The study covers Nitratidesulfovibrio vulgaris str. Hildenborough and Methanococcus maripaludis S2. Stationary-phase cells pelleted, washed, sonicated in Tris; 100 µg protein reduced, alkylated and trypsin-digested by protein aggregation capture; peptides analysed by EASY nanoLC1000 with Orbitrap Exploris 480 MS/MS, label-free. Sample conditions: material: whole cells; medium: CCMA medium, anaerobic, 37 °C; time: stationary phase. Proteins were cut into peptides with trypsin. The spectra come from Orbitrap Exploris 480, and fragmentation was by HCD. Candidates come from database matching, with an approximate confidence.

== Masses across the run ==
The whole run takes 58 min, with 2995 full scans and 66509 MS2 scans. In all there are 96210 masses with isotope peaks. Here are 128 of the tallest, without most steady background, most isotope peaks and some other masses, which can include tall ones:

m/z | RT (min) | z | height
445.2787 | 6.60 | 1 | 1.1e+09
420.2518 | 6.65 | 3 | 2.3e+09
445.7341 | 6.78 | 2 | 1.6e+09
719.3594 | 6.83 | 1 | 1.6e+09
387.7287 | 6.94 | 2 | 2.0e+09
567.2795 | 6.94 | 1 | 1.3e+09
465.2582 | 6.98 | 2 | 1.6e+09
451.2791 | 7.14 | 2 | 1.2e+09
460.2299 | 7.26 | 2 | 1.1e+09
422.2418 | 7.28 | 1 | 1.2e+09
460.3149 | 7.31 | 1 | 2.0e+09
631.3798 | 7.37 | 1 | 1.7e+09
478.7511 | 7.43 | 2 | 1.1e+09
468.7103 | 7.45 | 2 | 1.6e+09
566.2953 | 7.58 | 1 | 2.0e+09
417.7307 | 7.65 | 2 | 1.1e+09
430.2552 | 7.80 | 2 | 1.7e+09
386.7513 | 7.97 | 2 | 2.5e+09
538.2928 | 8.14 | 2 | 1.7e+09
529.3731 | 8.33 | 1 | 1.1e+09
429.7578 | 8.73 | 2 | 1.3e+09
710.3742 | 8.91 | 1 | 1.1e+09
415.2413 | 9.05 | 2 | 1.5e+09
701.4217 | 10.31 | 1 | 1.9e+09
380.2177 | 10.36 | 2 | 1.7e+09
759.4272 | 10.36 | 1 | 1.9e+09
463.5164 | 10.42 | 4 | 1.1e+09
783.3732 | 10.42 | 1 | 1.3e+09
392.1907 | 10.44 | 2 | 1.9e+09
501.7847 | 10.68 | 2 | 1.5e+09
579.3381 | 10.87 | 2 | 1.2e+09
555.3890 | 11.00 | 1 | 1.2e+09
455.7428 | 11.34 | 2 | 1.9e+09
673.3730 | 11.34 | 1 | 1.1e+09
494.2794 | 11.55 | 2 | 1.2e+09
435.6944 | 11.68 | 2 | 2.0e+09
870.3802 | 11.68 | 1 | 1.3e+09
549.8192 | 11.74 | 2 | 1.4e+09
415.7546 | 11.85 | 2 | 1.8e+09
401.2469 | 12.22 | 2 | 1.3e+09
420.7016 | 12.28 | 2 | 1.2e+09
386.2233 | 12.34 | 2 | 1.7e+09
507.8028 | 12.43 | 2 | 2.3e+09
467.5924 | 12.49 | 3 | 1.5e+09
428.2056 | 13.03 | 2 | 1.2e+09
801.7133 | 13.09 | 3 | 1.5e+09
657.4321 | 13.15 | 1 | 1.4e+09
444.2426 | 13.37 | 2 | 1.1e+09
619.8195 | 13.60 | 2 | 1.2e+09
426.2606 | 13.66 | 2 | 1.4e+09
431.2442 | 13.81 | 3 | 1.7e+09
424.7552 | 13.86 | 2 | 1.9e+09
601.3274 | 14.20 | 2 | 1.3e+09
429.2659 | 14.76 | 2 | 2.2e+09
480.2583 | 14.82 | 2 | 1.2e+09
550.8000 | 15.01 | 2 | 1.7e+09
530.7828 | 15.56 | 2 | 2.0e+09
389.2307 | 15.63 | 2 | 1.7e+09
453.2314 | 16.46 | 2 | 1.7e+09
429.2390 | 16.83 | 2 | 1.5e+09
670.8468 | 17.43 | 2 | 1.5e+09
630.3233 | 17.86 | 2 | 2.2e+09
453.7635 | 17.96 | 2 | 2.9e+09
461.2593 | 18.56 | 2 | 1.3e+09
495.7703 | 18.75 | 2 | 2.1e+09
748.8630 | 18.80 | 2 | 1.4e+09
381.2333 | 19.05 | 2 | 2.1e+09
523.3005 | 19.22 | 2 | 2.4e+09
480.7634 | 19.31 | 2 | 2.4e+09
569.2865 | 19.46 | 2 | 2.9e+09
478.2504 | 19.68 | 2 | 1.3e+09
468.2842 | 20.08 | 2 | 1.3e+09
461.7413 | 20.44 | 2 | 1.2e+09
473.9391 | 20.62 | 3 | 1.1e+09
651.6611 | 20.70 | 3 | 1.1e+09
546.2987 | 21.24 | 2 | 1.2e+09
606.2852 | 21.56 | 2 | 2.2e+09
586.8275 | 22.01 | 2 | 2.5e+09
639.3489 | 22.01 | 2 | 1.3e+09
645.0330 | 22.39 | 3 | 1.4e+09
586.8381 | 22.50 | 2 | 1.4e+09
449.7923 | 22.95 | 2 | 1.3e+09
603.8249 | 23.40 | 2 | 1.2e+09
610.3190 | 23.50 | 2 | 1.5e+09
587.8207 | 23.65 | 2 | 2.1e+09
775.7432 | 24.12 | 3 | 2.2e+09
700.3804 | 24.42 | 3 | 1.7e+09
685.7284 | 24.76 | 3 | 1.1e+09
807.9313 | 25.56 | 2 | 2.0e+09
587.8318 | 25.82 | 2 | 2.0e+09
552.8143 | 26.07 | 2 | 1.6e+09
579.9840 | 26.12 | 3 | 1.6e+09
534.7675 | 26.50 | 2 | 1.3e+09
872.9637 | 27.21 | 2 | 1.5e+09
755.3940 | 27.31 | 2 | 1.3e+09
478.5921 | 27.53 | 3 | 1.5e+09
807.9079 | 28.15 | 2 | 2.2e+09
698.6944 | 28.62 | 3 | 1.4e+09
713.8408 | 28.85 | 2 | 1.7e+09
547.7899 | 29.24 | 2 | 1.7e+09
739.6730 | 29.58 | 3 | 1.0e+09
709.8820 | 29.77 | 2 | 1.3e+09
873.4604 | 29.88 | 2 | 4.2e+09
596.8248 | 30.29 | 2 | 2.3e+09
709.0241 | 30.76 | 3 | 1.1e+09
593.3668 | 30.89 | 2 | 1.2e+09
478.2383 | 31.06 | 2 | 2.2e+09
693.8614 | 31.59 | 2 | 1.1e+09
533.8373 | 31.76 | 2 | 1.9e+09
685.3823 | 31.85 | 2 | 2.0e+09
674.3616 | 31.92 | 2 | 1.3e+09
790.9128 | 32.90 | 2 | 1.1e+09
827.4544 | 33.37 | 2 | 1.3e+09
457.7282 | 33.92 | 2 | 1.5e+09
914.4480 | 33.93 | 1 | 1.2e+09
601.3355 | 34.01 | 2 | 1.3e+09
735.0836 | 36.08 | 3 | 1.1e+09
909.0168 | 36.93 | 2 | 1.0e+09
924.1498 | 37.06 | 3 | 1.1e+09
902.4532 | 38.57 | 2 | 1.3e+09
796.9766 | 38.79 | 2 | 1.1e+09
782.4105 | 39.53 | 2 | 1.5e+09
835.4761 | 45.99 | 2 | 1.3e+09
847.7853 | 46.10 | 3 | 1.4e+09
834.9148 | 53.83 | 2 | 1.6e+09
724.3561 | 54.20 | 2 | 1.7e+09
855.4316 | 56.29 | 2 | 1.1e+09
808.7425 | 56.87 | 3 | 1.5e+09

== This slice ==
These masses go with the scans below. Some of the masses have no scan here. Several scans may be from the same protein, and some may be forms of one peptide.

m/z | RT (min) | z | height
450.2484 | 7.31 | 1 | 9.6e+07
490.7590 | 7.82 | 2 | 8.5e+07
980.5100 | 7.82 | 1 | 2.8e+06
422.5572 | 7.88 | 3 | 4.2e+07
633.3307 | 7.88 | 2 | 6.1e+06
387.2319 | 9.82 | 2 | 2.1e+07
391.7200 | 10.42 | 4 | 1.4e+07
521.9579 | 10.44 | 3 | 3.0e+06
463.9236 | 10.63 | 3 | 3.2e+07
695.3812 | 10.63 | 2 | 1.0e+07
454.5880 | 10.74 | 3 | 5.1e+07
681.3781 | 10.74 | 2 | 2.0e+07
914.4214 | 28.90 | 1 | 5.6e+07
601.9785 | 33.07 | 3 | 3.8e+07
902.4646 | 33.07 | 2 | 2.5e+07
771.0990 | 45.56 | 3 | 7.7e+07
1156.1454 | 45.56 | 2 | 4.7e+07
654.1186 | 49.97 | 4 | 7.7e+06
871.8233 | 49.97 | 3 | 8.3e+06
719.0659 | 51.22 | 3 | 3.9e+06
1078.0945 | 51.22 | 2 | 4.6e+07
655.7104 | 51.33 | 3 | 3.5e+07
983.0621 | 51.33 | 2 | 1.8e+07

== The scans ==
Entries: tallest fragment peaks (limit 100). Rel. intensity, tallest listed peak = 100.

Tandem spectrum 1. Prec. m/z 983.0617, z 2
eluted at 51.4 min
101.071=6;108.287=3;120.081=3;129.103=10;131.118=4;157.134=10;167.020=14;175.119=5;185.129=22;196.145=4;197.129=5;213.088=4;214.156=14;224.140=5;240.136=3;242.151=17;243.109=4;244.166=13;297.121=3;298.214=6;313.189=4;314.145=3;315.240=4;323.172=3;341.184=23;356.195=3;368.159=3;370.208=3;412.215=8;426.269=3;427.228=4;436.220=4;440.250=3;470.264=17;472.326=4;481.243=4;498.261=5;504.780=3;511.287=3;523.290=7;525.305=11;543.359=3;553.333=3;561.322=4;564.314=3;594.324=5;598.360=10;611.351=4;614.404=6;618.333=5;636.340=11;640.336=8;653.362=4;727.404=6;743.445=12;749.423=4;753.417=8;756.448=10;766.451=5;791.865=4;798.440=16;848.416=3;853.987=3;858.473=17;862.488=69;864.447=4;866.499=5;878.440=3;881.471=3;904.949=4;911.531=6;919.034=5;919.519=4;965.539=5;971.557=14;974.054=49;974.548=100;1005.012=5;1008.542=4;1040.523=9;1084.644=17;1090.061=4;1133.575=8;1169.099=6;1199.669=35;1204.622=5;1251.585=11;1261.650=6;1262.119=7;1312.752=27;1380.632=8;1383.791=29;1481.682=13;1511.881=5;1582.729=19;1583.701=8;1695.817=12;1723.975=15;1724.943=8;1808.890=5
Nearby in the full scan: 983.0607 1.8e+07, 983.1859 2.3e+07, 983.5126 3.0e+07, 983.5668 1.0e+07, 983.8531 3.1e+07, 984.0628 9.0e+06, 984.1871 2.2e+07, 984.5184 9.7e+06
Peak identities:
ion	m/z
y1 +R	175.119
y4 +ALI	472.326
y5 +A	543.359
y6 +A	614.404
y7 +E	743.445
y8 +D	858.473
y9 +I	971.557
y10 +L	1084.644
y11 +D	1199.669
y12 +I	1312.752
y13 +A	1383.791
y14 +K	1511.881
y14++	756.448
y16 +PD	1723.975
y16++	862.488
y17++ +L	919.034
b2 +QL	242.151
b6	653.362
b7 +I	766.451
b8 +D	881.471
b2-H2O	224.140
b4-H2O	436.220
b5-H2O	564.314
b6-NH3	636.340
b7-NH3	749.423
b8-NH3	864.447
a1	101.071
a2	214.156
precursor-H2O++	974.054
precursor-NH3++	974.548
AI-CO internal	157.134
AI internal	185.129
PD internal	213.088
ALI internal	298.214
PDK internal	341.184
PDKAI internal	525.305
PDKAID internal	640.336
Leading candidate: QLPDKAIDLIDEAAALIR
Certainty: 0.99
Protein: Chaperone protein ClpB (clpB, Q72AW6, Nitratidesulfovibrio vulgaris)

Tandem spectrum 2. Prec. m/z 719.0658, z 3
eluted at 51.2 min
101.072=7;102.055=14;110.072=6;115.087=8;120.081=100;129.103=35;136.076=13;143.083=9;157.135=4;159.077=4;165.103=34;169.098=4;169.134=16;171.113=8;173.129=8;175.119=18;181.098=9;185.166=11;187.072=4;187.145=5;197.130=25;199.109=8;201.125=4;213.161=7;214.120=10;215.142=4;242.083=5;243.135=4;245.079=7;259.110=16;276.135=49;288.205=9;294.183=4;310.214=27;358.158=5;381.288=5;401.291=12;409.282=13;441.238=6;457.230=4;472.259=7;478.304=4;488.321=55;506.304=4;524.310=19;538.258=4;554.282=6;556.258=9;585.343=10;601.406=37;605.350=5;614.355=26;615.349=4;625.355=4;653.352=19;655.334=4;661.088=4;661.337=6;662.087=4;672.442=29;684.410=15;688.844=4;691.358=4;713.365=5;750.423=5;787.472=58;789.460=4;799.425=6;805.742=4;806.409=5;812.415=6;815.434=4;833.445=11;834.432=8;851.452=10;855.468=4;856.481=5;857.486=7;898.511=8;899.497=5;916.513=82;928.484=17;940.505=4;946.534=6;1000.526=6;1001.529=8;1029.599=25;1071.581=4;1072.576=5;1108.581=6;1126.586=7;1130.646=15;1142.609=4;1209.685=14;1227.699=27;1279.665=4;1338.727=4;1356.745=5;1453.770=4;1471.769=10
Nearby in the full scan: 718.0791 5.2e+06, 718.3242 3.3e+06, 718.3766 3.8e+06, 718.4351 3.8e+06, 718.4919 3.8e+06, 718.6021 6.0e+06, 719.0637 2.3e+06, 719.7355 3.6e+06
Peak identities:
ion	m/z
y1 +R	175.119
y2 +L	288.205
y3 +I	401.291
y4 +S	488.321
y5 +I	601.406
y6 +A	672.442
y7 +D	787.472
y8 +E	916.513
y9 +I	1029.599
y10 +T	1130.646
y11 +P	1227.699
y11++	614.355
y12 +E	1356.745
y13 +D	1471.769
b2 +FQ	276.135
b4 +PV	472.259
b5 +L	585.343
b6 +V	684.410
b8 +DE	928.484
b10 +PT	1126.586
y8-H2O	898.511
y11-H2O	1209.685
y11-H2O++	605.350
y12-H2O	1338.727
y13-H2O	1453.770
b2-NH3	259.110
b10-H2O	1108.581
DA-CO internal	159.077
PV-CO internal	169.134
PT-CO internal	171.113
IS-CO internal	173.129
PT-H2O internal	181.098
VL-CO internal	185.166
DA internal	187.072
TI-CO internal	187.145
PV internal	197.130
PT internal	199.109
IS internal	201.125
VL internal	213.161
TI internal	215.142
IE internal	243.135
DE internal	245.079
PVL internal	310.214
PVLV internal	409.282
EPTI internal	441.238
LVDE internal	457.230
PVLVD internal	524.310
PVLVDE internal	653.352
immonium Q	101.072
immonium E	102.055
immonium F	120.081
Leading candidate: FQPVLVDEPTIEDAISILR
Certainty: 0.99
Protein: Chaperone protein ClpB (clpB, Q72AW6, Nitratidesulfovibrio vulgaris)

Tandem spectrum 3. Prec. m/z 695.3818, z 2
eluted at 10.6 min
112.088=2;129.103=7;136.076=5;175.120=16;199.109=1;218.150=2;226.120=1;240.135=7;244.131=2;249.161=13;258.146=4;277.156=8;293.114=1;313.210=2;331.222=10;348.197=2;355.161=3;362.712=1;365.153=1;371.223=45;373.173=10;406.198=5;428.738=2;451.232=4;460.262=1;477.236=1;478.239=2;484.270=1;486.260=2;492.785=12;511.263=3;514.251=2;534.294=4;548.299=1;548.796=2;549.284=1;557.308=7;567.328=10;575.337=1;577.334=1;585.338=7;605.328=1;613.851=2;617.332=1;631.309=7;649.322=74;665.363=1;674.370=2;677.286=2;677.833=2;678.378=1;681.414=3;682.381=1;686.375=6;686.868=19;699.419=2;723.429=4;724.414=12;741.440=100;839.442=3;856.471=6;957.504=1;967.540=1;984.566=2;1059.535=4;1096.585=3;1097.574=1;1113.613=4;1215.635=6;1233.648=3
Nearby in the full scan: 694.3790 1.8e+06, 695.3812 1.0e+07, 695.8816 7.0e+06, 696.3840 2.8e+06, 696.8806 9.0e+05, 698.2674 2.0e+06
Peak identities:
ion	m/z
y1 +R	175.120
y2 +R	331.222
y3 +E	460.262
y6 +PAL	741.440
y6++	371.223
y7 +D	856.471
y7++	428.738
y8 +K	984.566
y8++	492.785
y9 +E	1113.613
y9++	557.308
y10++ +I	613.851
b2 +YI	277.156
b3 +E	406.198
b4 +K	534.294
b5 +D	649.322
b9	1059.535
b10 +R	1215.635
y2-H2O	313.210
y6-H2O	723.429
y6-NH3	724.414
y6-NH3++	362.712
y7-NH3	839.442
y8-NH3	967.540
y8-NH3++	484.270
y9-NH3	1096.585
y9-H2O++	548.299
y9-NH3++	548.796
y10-NH3++	605.328
b5-H2O	631.309
a2	249.161
precursor-H2O++	686.375
precursor-NH3++	686.868
EK-H2O internal	240.135
KD internal	244.131
EK internal	258.146
EKD-H2O internal	355.161
EKD internal	373.173
IEKD internal	486.260
PALER internal	567.328
immonium R-NH3	112.088
immonium Y	136.076
Leading candidate: YIEKDPALERR
Certainty: 0.99
Protein: Chaperone protein ClpB (clpB, Q72AW6, Nitratidesulfovibrio vulgaris)

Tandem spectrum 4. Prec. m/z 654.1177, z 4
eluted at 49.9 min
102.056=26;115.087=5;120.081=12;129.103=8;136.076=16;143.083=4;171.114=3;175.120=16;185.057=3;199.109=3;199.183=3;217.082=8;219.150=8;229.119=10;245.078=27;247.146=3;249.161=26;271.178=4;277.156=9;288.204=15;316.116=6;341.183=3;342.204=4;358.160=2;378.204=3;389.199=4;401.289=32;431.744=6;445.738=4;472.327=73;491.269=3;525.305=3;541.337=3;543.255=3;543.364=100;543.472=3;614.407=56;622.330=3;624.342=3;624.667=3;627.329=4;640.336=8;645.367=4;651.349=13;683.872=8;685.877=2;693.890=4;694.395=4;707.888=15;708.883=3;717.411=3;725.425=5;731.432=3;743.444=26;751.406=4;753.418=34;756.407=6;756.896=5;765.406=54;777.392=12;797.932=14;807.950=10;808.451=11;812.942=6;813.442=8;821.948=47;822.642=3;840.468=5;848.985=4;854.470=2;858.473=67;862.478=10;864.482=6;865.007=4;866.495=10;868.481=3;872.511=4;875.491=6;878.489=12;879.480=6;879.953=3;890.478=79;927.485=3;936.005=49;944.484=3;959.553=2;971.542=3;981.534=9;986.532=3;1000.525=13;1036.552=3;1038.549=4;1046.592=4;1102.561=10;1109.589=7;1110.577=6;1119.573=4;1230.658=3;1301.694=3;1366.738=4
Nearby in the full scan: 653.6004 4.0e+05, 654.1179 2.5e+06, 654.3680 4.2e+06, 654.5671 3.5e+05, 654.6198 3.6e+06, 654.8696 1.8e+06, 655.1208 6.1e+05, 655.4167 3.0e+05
Compared with scan 1, the neutral mass is about 648.33 Da heavier. Recurring here: scan 1's y1, y4, y5, y6, y7 and y8. Moved by the same mass: that scan's b2 to 890.478 (b7 here), b6 to 1301.694 (b11 here).
Peak identities:
ion	m/z
y1 +R	175.120
y2 +I	288.204
y3 +L	401.289
y4 +A	472.327
y5 +A	543.364
y6 +A	614.407
y7 +E	743.444
y8 +D	858.473
b2 +YI	277.156
b3 +T	378.204
b6 +DRQ	777.392
b6++	389.199
b7 +L	890.478
b7++	445.738
b9 +PD	1102.561
b10 +K	1230.658
b11 +A	1301.694
b11++	651.349
b12++ +I	707.888
b13++ +D	765.406
b14++ +L	821.948
b15++ +I	878.489
b16++ +D	936.005
b16+++	624.342
b17++ +E	1000.525
y2-NH3	271.178
y8-H2O	840.468
b13-H2O++	756.407
b13-NH3++	756.896
b14-H2O++	812.942
b16-NH3++	927.485
a2	249.161
a7	862.478
AA-CO internal	115.087
AA internal	143.083
TD internal	217.082
ID internal	229.119
DE internal	245.078
DEA internal	316.116
PDK internal	341.183
IDL internal	342.204
IDE internal	358.160
PDKAI internal	525.305
PDKAID internal	640.336
immonium E	102.056
immonium Y	136.076
b14-H2O++ isotope	813.442
Leading candidate: YITDRQLPDKAIDLIDEAAALIR
Certainty: 0.99
Protein: Chaperone protein ClpB (clpB, Q72AW6, Nitratidesulfovibrio vulgaris)

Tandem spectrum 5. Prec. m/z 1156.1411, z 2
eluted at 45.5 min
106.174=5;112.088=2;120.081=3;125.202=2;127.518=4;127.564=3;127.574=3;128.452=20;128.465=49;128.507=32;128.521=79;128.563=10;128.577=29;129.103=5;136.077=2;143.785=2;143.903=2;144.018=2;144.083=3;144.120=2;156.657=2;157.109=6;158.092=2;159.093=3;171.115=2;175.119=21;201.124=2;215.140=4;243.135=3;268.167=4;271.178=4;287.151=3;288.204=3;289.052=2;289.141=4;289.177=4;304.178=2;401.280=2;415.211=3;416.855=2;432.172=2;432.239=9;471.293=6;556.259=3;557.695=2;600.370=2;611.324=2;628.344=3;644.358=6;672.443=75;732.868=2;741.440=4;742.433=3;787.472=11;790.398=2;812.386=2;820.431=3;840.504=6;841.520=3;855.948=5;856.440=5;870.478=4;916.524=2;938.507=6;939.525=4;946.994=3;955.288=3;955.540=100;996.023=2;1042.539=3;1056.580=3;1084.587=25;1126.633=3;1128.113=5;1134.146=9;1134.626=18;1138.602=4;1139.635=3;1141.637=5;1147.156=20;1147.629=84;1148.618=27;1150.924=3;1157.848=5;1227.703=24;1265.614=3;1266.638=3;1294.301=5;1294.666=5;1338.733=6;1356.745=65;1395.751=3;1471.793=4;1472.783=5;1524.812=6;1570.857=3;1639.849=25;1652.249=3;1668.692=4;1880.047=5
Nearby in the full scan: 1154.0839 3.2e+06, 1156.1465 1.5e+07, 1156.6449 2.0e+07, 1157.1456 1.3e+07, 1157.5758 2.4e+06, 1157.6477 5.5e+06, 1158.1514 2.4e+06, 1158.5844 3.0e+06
Compared with scan 2, the neutral mass is about 156.09 Da heavier. Shared peaks include that scan's y2, y3, y6, y7, y8, y11, y12 and y13. Shifted by that mass: that scan's b2 to 432.239 (b3 here), b5 to 741.440 (b6 here), b6 to 840.504 (b7 here), b8 to 1084.587 (b9 here).
Peak identities:
ion	m/z
y1 +R	175.119
y2 +L	288.204
y3 +I	401.280
y6 +AIS	672.443
y7 +D	787.472
y8 +E	916.524
y11 +PTI	1227.703
y12 +E	1356.745
y13 +D	1471.793
y14 +V	1570.857
y17 +PVL	1880.047
b2 +RF	304.178
b3 +Q	432.239
b6 +PVL	741.440
b7 +V	840.504
b8 +D	955.540
b9 +E	1084.587
b12 +PTI	1395.751
b13 +E	1524.812
b14 +D	1639.849
b14++	820.431
b15++ +A	855.948
y1-H2O	157.109
y1-NH3	158.092
y2-NH3	271.178
y4-NH3	471.293
y12-H2O	1338.733
y18-NH3++	996.023
b2-NH3	287.151
b3-NH3	415.211
b5-NH3	611.324
b8-NH3	938.507
b17-H2O++	946.994
precursor-H2O++	1147.156
precursor-NH3++	1147.629
IS internal	201.124
TI internal	215.140
IE internal	243.135
immonium R-NH3	112.088
immonium F	120.081
Leading candidate: RFQPVLVDEPTIEDAISILR
Certainty: 0.99
Protein: Chaperone protein ClpB (clpB, Q72AW6, Nitratidesulfovibrio vulgaris)

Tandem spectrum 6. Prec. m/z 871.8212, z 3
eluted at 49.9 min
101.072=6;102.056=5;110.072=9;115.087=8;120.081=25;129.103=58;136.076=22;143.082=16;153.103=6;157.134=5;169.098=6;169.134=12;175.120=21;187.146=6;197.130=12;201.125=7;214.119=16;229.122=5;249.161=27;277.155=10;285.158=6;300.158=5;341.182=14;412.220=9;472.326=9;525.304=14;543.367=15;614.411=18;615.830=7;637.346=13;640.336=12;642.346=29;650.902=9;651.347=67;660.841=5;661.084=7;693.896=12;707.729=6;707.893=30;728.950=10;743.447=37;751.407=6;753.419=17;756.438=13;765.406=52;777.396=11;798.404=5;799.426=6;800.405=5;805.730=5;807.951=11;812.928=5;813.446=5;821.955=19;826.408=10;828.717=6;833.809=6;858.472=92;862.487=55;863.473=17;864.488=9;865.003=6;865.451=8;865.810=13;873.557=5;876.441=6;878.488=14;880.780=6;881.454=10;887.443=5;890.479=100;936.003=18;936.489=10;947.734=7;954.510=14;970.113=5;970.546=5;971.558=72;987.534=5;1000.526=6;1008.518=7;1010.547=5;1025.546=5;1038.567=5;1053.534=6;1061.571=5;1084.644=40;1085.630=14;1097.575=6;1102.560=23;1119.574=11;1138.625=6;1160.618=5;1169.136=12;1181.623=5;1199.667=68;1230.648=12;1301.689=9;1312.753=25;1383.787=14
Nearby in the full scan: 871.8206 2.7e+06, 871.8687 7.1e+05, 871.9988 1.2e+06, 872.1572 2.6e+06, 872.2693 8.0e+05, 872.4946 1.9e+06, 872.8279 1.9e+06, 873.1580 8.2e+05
Same neutral mass as scan 4, at another charge and at about the same time. The peaks in common include scan 4's b15++, b16++, b17++, y1, y4, y5, y7 and y8.
Peak identities:
ion	m/z
y1 +R	175.120
y4 +ALI	472.326
y5 +A	543.367
y7 +EA	743.447
y8 +D	858.472
y9 +I	971.558
y10 +L	1084.644
y11 +D	1199.667
y12 +I	1312.753
y13 +A	1383.787
y14++ +K	756.438
y16++ +PD	862.487
y21++	1169.136
b2 +YI	277.155
b6	777.396
b7 +L	890.479
b8 +P	987.534
b9 +D	1102.560
b10 +K	1230.648
b10++	615.830
b11 +A	1301.689
b11++	651.347
b12++ +I	707.893
b13++ +D	765.406
b14++ +L	821.955
b15++ +I	878.488
b16++ +D	936.003
b17++ +E	1000.526
b11-H2O++	642.346
a2	249.161
precursor-H2O+++	865.810
AA-CO internal	115.087
AA internal	143.082
AAA internal	214.119
AID internal	300.158
PDK internal	341.182
PDKA internal	412.220
PDKAI internal	525.304
PDKAID internal	640.336
immonium Q	101.072
immonium E	102.056
immonium Y	136.076
Leading candidate: YITDRQLPDKAIDLIDEAAALIR
Certainty: 0.99
Protein: Chaperone protein ClpB (clpB, Q72AW6, Nitratidesulfovibrio vulgaris)

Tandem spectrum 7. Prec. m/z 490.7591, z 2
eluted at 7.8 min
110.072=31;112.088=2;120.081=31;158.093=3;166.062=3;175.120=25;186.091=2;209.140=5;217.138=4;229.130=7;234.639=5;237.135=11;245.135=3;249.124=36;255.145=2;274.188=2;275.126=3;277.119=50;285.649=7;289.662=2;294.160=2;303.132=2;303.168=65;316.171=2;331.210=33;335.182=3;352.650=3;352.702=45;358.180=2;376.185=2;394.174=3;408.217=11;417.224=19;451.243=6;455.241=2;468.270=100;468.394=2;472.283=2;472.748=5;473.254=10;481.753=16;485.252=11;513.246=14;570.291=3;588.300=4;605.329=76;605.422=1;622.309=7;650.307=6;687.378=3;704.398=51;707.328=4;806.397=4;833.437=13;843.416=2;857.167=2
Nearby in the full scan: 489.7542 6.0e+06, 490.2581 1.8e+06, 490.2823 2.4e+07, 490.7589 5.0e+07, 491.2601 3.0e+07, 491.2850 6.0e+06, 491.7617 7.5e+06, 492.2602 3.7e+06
Peak identities:
ion	m/z
y1 +R	175.120
y2 +V	274.188
y3 +G	331.210
y4 +H	468.270
y4++	234.639
y5 +H	605.329
y5++	303.168
y6 +V	704.398
y6++	352.702
y7 +E	833.437
y7++	417.224
b2 +FE	277.119
b3 +V	376.185
b4 +H	513.246
b5 +H	650.307
b6 +G	707.328
b7 +V	806.397
y1-NH3	158.093
y4-NH3	451.243
y5-NH3	588.300
y7-H2O++	408.217
b3-H2O	358.180
a2	249.124
a4	485.252
a5	622.309
precursor-H2O++	481.753
VH-CO internal	209.140
VH internal	237.135
HH internal	275.126
immonium H	110.072
immonium R-NH3	112.088
immonium F	120.081
Leading candidate: FEVHHGVR
Certainty: 0.99
Protein: Chaperone protein ClpB (clpB, Q72AW6, Nitratidesulfovibrio vulgaris)

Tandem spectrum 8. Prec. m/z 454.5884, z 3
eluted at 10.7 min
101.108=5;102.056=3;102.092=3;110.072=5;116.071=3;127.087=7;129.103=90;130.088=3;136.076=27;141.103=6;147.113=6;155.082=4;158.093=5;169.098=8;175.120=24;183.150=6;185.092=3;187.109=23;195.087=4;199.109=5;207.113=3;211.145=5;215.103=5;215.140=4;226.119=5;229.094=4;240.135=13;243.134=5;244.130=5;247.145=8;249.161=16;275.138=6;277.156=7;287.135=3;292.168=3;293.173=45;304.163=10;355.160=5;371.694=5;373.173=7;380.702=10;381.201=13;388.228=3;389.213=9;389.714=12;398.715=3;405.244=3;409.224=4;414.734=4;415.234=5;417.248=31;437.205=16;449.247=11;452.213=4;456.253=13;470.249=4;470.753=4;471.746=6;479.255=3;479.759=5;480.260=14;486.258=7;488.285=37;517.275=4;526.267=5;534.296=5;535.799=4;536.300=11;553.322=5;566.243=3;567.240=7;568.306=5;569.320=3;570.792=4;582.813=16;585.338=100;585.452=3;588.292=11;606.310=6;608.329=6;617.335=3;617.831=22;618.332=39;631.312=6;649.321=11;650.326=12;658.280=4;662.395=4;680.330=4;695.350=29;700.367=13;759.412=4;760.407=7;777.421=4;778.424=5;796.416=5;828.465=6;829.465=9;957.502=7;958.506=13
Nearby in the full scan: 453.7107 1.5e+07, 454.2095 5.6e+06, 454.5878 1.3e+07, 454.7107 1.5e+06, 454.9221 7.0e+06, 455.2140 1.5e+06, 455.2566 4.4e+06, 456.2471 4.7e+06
Peak identities:
ion	m/z
y1 +R	175.120
y2 +E	304.163
y3 +L	417.248
y4 +A	488.285
y5 +P	585.338
y5++	293.173
y6 +D	700.367
y7 +K	828.465
y7++	414.734
y8 +E	957.502
y8++	479.255
y9++ +I	535.799
y10++ +Y	617.335
b2 +KY	292.168
b4 +IE	534.296
b5 +K	662.395
b6 +D	777.421
b6++	389.213
y1-NH3	158.093
y2-NH3	287.135
y5-NH3	568.306
y8-H2O++	470.249
y10-H2O++	608.329
b2-NH3	275.138
b3-NH3	388.228
b4-NH3	517.275
b6-H2O	759.412
b6-NH3++	380.702
a1	101.108
EKD-H2O internal	355.160
EKD internal	373.173
IEKD internal	486.258
immonium E	102.056
immonium Y	136.076
y8-H2O++ isotope	470.753
Leading candidate: KYIEKDPALER
Certainty: 0.99
Protein: Chaperone protein ClpB (clpB, Q72AW6, Nitratidesulfovibrio vulgaris)

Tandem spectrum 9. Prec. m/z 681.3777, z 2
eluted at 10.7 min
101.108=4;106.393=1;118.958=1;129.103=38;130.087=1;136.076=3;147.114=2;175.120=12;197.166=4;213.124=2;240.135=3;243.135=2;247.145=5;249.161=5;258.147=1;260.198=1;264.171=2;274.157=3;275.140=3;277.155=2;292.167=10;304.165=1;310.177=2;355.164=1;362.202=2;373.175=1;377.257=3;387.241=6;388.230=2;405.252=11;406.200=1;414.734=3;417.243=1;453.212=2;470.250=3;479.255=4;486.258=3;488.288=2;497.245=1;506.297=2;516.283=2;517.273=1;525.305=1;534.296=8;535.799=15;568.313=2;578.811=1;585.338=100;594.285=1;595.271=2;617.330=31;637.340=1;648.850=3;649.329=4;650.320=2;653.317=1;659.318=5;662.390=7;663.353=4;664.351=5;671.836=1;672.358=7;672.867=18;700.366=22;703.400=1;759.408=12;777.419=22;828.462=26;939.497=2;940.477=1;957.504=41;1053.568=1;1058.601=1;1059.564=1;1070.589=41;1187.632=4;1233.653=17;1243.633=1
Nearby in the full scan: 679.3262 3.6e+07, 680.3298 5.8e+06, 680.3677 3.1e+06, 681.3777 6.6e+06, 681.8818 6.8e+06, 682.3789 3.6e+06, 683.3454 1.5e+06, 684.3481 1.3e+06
Same neutral mass as scan 8, in a different charge state and at about the same time. The peaks in common include that scan's y5, y6, y7, y7++, y8, y8++, y9++ and y10++.
Peak identities:
ion	m/z
y1 +R	175.120
y2 +E	304.165
y3 +L	417.243
y4 +A	488.288
y5 +P	585.338
y6 +D	700.366
y7 +K	828.462
y7++	414.734
y8 +E	957.504
y8++	479.255
y9 +I	1070.589
y9++	535.799
y10 +Y	1233.653
y10++	617.330
b2 +KY	292.167
b3 +I	405.252
b4 +E	534.296
b5 +K	662.390
b6 +D	777.419
b9 +PAL	1058.601
b10 +E	1187.632
y5-NH3	568.313
y8-H2O	939.497
y8-NH3	940.477
y8-H2O++	470.250
y9-NH3	1053.568
b2-H2O	274.157
b2-NH3	275.140
b3-H2O	387.241
b4-H2O	516.283
b4-NH3	517.273
b6-H2O	759.408
a1	101.108
a2	264.171
a3	377.257
a4	506.297
precursor-NH3++	672.867
EK-H2O internal	240.135
IE internal	243.135
YI-CO internal	249.161
EK internal	258.147
YI internal	277.155
EKD-H2O internal	355.164
EKD internal	373.175
YIE internal	406.200
IEKD internal	486.258
immonium Y	136.076
Leading candidate: KYIEKDPALER
Certainty: 0.99
Protein: Chaperone protein ClpB (clpB, Q72AW6, Nitratidesulfovibrio vulgaris)

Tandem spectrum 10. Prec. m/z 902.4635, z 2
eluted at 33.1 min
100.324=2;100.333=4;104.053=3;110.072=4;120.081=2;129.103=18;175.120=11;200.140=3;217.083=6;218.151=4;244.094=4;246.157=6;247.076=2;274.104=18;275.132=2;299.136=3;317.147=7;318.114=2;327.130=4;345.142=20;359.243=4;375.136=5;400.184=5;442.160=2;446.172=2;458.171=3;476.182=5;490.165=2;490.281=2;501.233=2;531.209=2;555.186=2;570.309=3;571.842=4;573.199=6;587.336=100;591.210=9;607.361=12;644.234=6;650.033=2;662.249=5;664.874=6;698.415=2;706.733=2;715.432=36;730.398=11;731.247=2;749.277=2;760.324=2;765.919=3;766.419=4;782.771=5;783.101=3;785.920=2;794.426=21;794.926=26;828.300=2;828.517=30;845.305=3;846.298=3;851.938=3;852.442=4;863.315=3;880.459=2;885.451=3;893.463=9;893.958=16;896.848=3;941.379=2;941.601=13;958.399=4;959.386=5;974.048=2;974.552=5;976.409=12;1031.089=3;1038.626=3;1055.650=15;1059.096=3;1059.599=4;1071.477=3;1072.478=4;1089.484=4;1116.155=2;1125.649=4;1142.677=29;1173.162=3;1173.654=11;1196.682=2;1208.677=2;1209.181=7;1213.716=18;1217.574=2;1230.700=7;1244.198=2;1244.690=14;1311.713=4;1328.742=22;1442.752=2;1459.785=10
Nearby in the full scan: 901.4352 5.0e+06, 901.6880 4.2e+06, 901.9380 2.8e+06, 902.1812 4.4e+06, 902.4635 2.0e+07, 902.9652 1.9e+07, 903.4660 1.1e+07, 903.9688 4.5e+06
Peak identities:
ion	m/z
y1 +R	175.120
y2 +A	246.157
y3 +L	359.243
y4 +M	490.281
y5 +P	587.336
y6 +K	715.432
y7 +L	828.517
y8 +L	941.601
y9 +N	1055.650
y10 +S	1142.677
y10++	571.842
y11 +A	1213.716
y11++	607.361
y12 +D	1328.742
y12++	664.874
y13 +M	1459.785
y13++	730.398
y14++ +A	765.919
y15++ +G	794.426
y16++ +D	851.938
b2 +TD	217.083
b3 +G	274.104
b4 +A	345.142
b5 +M	476.182
b6 +D	591.210
b7 +A	662.249
b8 +S	749.277
b10 +NL	976.409
b11 +L	1089.484
y5-NH3	570.309
y9-NH3	1038.626
y10-NH3	1125.649
y11-NH3	1196.682
y12-NH3	1311.713
y13-NH3	1442.752
b4-H2O	327.130
b5-H2O	458.171
b6-H2O	573.199
b7-H2O	644.234
b9-H2O	845.305
b9-NH3	846.298
b10-H2O	958.399
b10-NH3	959.386
b11-H2O	1071.477
a4	317.147
precursor-H2O++	893.463
precursor-NH3++	893.958
DGA internal	244.094
MD internal	247.076
AMD internal	318.114
DGAM internal	375.136
immonium M	104.053
y14++ isotope	766.419
y15++ isotope	794.926
y16++ isotope	852.442
Leading candidate: TDGAMDASNLLKPMLAR
Certainty: 0.99
Protein: Chaperone protein ClpB (clpB, Q72AW6, Nitratidesulfovibrio vulgaris)

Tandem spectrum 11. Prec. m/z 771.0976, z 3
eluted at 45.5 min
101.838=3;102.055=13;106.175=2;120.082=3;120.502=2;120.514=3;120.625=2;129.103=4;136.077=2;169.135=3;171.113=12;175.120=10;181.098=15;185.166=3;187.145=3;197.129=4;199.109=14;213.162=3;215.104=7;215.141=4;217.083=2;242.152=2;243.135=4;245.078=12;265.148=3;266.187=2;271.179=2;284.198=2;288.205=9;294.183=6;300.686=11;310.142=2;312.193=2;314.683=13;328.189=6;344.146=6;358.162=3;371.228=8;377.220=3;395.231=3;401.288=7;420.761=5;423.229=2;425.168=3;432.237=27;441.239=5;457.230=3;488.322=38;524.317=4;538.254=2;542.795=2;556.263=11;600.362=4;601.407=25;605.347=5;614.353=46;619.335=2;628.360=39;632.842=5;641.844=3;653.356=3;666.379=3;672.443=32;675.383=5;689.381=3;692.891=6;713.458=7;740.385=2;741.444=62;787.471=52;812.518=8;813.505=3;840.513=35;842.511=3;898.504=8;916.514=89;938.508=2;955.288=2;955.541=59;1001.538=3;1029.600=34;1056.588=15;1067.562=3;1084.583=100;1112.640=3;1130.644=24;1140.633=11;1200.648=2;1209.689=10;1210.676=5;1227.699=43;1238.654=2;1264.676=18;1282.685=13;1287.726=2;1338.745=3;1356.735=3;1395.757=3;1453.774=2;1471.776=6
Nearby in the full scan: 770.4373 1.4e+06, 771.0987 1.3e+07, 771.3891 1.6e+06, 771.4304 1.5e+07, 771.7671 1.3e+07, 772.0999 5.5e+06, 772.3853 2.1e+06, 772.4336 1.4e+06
Same neutral mass as scan 5, in a different charge state and at about the same time. Shared peaks include scan 5's y2, y3, y6, y7, y8, y11, y12 and y13.
Peak identities:
ion	m/z
y1 +R	175.120
y2 +L	288.205
y3 +I	401.288
y4 +S	488.322
y5 +I	601.407
y6 +A	672.443
y7 +D	787.471
y8 +E	916.514
y9 +I	1029.600
y10 +T	1130.644
y11 +P	1227.699
y11++	614.353
y12 +E	1356.735
y13 +D	1471.776
b3 +RFQ	432.237
b4++ +P	265.148
b5 +V	628.360
b5++	314.683
b6 +L	741.444
b6++	371.228
b7 +V	840.513
b7++	420.761
b8 +D	955.541
b9 +E	1084.583
b9++	542.795
b11 +PT	1282.685
b11++	641.844
b12 +I	1395.757
y2-NH3	271.179
y8-H2O	898.504
y10-H2O	1112.640
y11-H2O	1209.689
y11-NH3	1210.676
y11-H2O++	605.347
b8-NH3	938.508
b9-NH3	1067.562
b11-H2O	1264.676
b11-H2O++	632.842
b12-H2O++	689.381
a5	600.362
a7	812.518
a9	1056.588
PV-CO internal	169.135
PT-CO internal	171.113
PT-H2O internal	181.098
VL-CO internal	185.166
TI-CO internal	187.145
PV internal	197.129
PT internal	199.109
VL internal	213.162
VD internal	215.104
TI internal	215.141
DE-CO internal	217.083
IE internal	243.135
DE internal	245.078
PTI-H2O internal	294.183
PTI internal	312.193
LVD internal	328.189
VDE internal	344.146
IED internal	358.162
EPTI internal	441.239
LVDE internal	457.230
PTIED internal	556.263
PVLVDE internal	653.356
immonium E	102.055
immonium F	120.082
Leading candidate: RFQPVLVDEPTIEDAISILR
Certainty: 0.99
Protein: Chaperone protein ClpB (clpB, Q72AW6, Nitratidesulfovibrio vulgaris)

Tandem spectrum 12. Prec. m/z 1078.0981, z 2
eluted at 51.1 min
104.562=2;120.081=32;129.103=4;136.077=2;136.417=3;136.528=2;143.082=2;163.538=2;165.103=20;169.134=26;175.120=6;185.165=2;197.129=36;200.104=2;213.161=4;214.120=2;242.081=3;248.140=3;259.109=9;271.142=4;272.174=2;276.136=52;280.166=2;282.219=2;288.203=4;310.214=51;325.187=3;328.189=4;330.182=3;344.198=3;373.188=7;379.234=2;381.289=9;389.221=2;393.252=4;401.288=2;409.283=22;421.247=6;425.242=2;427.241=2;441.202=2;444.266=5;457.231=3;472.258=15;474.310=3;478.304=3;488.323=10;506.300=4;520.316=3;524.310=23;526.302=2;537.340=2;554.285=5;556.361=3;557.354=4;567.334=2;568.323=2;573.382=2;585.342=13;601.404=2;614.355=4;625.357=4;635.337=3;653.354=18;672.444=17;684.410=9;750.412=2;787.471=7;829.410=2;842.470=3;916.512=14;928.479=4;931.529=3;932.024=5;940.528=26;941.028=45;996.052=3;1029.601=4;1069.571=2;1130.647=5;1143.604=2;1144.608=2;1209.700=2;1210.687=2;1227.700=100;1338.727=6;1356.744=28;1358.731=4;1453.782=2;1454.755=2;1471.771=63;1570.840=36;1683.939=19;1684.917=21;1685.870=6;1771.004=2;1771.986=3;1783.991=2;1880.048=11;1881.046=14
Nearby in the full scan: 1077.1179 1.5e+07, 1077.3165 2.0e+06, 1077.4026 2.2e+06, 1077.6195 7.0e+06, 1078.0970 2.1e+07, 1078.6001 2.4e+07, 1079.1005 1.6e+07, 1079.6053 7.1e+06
Same neutral mass as scan 2, at another charge and at about the same time. Shared peaks include that scan's y7, y8, y9, y10, y11, y11++, y12 and y13.
Peak identities:
ion	m/z
y1 +R	175.120
y2 +L	288.203
y3 +I	401.288
y4 +S	488.323
y5 +I	601.404
y6 +A	672.444
y7 +D	787.471
y8 +E	916.512
y9 +I	1029.601
y10 +T	1130.647
y11 +P	1227.700
y11++	614.355
y12 +E	1356.744
y13 +D	1471.771
y14 +V	1570.840
y15 +L	1683.939
y15++	842.470
y17 +PV	1880.048
y17++	940.528
b2 +FQ	276.136
b3 +P	373.188
b4 +V	472.258
b5 +L	585.342
b6 +V	684.410
b8 +DE	928.479
y9-H2O++	506.300
y11-H2O	1209.700
y12-H2O	1338.727
y13-NH3	1454.755
y17-H2O++	931.529
y18-NH3++	996.052
b2-NH3	259.109
b5-H2O	567.334
a2	248.140
a4	444.266
precursor-NH3++	1069.571
PV-CO internal	169.134
VL-CO internal	185.165
PV internal	197.129
VL internal	213.161
PVL internal	310.214
QPV internal	325.187
LVD internal	328.189
PVLV internal	409.283
VDEP internal	441.202
LVDE internal	457.231
PVLVD internal	524.310
PVLVDE internal	653.354
immonium F	120.081
y17-H2O++ isotope	932.024
y17++ isotope	941.028
y17 isotope	1881.046
Leading candidate: FQPVLVDEPTIEDAISILR
Certainty: 0.99
Protein: Chaperone protein ClpB (clpB, Q72AW6, Nitratidesulfovibrio vulgaris)

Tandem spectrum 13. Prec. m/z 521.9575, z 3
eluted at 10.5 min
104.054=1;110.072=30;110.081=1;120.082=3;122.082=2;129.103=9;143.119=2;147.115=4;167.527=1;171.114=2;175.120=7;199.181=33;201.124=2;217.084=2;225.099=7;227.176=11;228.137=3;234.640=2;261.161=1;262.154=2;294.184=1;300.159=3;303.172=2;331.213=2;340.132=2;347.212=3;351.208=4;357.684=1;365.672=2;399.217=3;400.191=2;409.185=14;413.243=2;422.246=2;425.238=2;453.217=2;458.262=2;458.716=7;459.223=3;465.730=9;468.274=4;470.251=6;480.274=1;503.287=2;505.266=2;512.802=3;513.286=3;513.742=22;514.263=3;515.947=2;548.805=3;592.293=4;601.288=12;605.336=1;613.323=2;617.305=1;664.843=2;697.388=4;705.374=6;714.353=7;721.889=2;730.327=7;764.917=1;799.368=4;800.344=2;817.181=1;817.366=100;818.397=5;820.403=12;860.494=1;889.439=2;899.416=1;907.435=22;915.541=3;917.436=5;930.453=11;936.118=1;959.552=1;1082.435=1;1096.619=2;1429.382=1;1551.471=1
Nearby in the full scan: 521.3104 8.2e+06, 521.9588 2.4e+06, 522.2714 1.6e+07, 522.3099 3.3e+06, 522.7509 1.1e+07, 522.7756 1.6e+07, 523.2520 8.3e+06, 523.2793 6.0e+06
Against scan 7, the neutral mass is about 583.35 Da heavier. Shared peaks include scan 7's y1, y3, y4, y4++, y5 and y5++. Moved by the same mass: that scan's b3 to 959.552 (b8 here).
Peak identities:
ion	m/z
y1 +R	175.120
y3 +GV	331.213
y4 +H	468.274
y4++	234.640
y5 +H	605.336
y5++	303.172
y11++	697.388
b2 +GL	171.114
b8	959.552
b8++	480.274
b9 +H	1096.619
b9++	548.805
a2	143.119
precursor-H2O+++	515.947
immonium H	110.072
immonium F	120.082
Leading candidate: GLKERFEVHHGVR
Certainty: 0.90
Protein: Chaperone protein ClpB (clpB, Q72AW6, Nitratidesulfovibrio vulgaris)
Probable co-eluting peptide: HSDLSQMAR/2 at m/z 522.75, with b2 225.099, b3 340.132, b4 453.217, y5 592.293, y7 820.403

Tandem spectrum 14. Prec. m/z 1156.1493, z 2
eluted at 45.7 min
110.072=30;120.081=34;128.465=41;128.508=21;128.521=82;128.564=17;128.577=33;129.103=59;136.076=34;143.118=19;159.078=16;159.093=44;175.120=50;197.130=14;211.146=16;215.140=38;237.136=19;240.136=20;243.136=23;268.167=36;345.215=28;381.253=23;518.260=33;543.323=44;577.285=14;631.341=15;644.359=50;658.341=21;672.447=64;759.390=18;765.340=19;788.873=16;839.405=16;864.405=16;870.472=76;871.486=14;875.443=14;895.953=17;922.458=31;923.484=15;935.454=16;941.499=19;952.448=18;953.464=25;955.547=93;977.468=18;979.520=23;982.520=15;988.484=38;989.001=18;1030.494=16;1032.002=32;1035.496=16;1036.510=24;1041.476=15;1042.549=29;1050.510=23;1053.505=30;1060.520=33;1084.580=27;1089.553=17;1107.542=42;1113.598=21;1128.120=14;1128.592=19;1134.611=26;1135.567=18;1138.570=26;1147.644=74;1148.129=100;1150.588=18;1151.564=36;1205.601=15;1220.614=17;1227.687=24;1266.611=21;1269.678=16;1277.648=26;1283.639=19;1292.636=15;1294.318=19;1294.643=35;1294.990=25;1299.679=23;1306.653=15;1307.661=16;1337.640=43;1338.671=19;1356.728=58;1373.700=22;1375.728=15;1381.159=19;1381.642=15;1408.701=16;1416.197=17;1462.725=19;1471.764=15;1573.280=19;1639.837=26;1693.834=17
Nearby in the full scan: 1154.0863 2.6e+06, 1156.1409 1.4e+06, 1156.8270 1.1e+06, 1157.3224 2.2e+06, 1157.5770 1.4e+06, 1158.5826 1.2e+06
The same neutral mass as scan 11, in a different charge state and at about the same time. Recurring here: that scan's b8, b9, y1, y6, y11, y12 and y13.
Peak identities:
ion	m/z
y1 +R	175.120
y6	672.447
y11	1227.687
y12 +E	1356.728
y13 +D	1471.764
b8	955.547
b9 +E	1084.580
b14	1639.837
y10-NH3	1113.598
b15-NH3	1693.834
precursor-NH3++	1147.644
immonium F	120.081
Leading candidate: RFQPVLVDEPTIEDAISILR
Certainty: 0.90
Protein: Chaperone protein ClpB (clpB, Q72AW6, Nitratidesulfovibrio vulgaris)
Probable co-eluting peptide: TPGHPEYGITPGVETTTGPLGQGIATAVGMAMAER/3 at m/z 1156.57, with y7 765.340, y8 864.405, b9 952.448, b10 1053.505, y12 1220.614, b13 1306.653, y15 1462.725

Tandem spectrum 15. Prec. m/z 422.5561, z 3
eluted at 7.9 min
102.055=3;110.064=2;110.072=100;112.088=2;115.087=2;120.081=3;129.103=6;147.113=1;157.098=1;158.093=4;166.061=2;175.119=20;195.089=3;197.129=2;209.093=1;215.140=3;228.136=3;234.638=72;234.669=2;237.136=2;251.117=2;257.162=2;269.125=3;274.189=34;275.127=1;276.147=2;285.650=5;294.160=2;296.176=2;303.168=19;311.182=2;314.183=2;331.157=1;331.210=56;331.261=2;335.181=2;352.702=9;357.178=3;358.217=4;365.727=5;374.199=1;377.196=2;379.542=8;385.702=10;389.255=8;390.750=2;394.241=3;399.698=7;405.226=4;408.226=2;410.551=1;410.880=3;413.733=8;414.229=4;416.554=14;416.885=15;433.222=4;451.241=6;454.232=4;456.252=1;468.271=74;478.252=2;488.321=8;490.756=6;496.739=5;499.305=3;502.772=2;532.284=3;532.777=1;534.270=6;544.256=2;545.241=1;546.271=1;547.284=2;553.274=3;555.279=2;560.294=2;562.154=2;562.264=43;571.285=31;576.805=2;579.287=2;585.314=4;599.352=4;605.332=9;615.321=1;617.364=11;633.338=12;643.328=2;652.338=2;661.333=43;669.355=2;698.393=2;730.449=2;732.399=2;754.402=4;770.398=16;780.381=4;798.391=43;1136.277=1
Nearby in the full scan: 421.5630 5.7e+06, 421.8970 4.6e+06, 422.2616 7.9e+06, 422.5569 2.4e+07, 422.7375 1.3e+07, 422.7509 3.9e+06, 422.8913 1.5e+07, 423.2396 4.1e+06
Relative to scan 7, this peptide measures about 285.14 Da heavier. The peaks in common include scan 7's y1, y2, y3, y4, y4++, y5, y5++ and y6++. Shifted by that mass: that scan's b2 to 562.264 (b4 here), b3 to 661.333 (b5 here), b4 to 798.391 (b6 here).
Peak identities:
ion	m/z
y1 +R	175.119
y2 +V	274.189
y3 +G	331.210
y4 +H	468.271
y4++	234.638
y5 +H	605.332
y5++	303.168
y6++ +V	352.702
y8++ +FE	490.756
y9+++ +R	379.542
b3 +ERF	433.222
b4 +E	562.264
b5 +V	661.333
b6 +H	798.391
b6++	399.698
b8++ +HG	496.739
b9++ +V	546.271
y1-NH3	158.093
y2-NH3	257.162
y3-NH3	314.183
y4-NH3	451.241
y9-NH3++	560.294
b2-NH3	269.125
b4-H2O	544.256
b4-NH3	545.241
b5-H2O	643.328
b6-H2O	780.381
a1	102.055
a3	405.226
a4	534.270
a5	633.338
a6	770.398
precursor-H2O+++	416.554
precursor-NH3+++	416.885
GV-CO internal	129.103
GV internal	157.098
HG internal	195.089
VH internal	237.136
HH internal	275.127
HGV internal	294.160
immonium H	110.072
immonium R-NH3	112.088
immonium F	120.081
Leading candidate: ERFEVHHGVR
Certainty: 0.99
Protein: Chaperone protein ClpB (clpB, Q72AW6, Nitratidesulfovibrio vulgaris)

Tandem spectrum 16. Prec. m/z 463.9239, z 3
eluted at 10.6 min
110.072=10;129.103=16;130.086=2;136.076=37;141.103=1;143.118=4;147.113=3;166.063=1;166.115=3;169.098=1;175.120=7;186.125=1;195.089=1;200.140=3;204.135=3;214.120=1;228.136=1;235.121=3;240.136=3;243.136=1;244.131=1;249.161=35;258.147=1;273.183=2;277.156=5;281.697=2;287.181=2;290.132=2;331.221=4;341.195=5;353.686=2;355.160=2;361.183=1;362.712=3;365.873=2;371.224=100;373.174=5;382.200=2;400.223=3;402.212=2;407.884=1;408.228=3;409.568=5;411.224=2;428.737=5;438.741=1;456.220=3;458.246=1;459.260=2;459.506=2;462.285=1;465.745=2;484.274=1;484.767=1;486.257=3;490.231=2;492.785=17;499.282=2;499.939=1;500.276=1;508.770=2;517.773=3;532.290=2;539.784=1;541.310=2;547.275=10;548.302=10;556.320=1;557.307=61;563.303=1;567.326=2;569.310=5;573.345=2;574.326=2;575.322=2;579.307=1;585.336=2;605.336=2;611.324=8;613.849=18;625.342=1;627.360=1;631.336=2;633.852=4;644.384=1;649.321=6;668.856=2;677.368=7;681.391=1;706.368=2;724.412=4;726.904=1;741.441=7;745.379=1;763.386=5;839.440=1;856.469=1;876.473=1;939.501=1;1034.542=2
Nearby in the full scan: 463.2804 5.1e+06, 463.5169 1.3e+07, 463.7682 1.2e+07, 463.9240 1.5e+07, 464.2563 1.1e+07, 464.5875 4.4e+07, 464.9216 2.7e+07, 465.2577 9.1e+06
Same neutral mass as scan 3, in a different charge state and at about the same time. The peaks in common include scan 3's y2, y6, y6++, y7, y7++, y8++, y9++ and y10++.
Peak identities:
ion	m/z
y1 +R	175.120
y2 +R	331.221
y2++	166.115
y4 +LE	573.345
y4++	287.181
y5 +A	644.384
y6 +P	741.441
y6++	371.224
y7 +D	856.469
y7++	428.737
y8++ +K	492.785
y9++ +E	557.307
y10++ +I	613.849
y10+++	409.568
b2 +YI	277.156
b5 +EKD	649.321
y4-NH3	556.320
y5-NH3	627.360
y6-NH3	724.412
y6-NH3++	362.712
y7-NH3	839.440
y8-NH3++	484.274
y9-H2O++	548.302
y10-NH3++	605.336
a2	249.161
precursor-NH3+++	458.246
PA-CO internal	141.103
PA internal	169.098
EK-H2O internal	240.136
IE internal	243.136
KD internal	244.131
EK internal	258.147
EKD-H2O internal	355.160
EKD internal	373.174
PALE internal	411.224
IEKD internal	486.257
PALER internal	567.326
immonium Y	136.076
Leading candidate: YIEKDPALERR
Certainty: 0.99
Protein: Chaperone protein ClpB (clpB, Q72AW6, Nitratidesulfovibrio vulgaris)
Probable co-eluting peptide: KKPHVNIGTIGHIDHGK/4 at m/z 463.52, with y1 147.113, y2 204.135, y3 341.195, y4 456.220, y5 569.310, y6 706.368, y7 763.386, y8 876.473, y10 1034.542

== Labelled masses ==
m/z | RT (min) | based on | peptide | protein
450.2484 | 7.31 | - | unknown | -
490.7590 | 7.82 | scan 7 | FEVHHGVR | clpB
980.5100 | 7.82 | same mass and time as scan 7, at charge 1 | FEVHHGVR | clpB
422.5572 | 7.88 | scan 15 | ERFEVHHGVR | clpB
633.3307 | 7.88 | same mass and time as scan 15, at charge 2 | ERFEVHHGVR | clpB
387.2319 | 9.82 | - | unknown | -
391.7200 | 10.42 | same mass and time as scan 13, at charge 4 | GLKERFEVHHGVR | clpB
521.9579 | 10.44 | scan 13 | GLKERFEVHHGVR | clpB
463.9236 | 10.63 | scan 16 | YIEKDPALERR | clpB
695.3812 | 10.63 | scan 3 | YIEKDPALERR | clpB
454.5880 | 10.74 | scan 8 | KYIEKDPALER | clpB
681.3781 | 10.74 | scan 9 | KYIEKDPALER | clpB
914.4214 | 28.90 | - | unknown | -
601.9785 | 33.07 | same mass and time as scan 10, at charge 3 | TDGAMDASNLLKPMLAR | clpB
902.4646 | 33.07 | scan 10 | TDGAMDASNLLKPMLAR | clpB
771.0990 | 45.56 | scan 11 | RFQPVLVDEPTIEDAISILR | clpB
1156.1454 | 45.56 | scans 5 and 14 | RFQPVLVDEPTIEDAISILR | clpB
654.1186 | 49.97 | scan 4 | YITDRQLPDKAIDLIDEAAALIR | clpB
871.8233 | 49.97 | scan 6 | YITDRQLPDKAIDLIDEAAALIR | clpB
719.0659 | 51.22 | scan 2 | FQPVLVDEPTIEDAISILR | clpB
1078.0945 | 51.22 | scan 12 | FQPVLVDEPTIEDAISILR | clpB
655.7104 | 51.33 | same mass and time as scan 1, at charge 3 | QLPDKAIDLIDEAAALIR | clpB
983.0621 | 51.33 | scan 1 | QLPDKAIDLIDEAAALIR | clpB

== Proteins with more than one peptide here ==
- Scans 1, 2, 3, 4, 5, 6, 7, 8, 9, 10, 11, 12, 13, 14, 15 and 16: 10 peptides of Chaperone protein ClpB (clpB, Q72AW6, Nitratidesulfovibrio vulgaris). These scans cover residues 294-310, 326-369 and 385-407 of its 865 residues.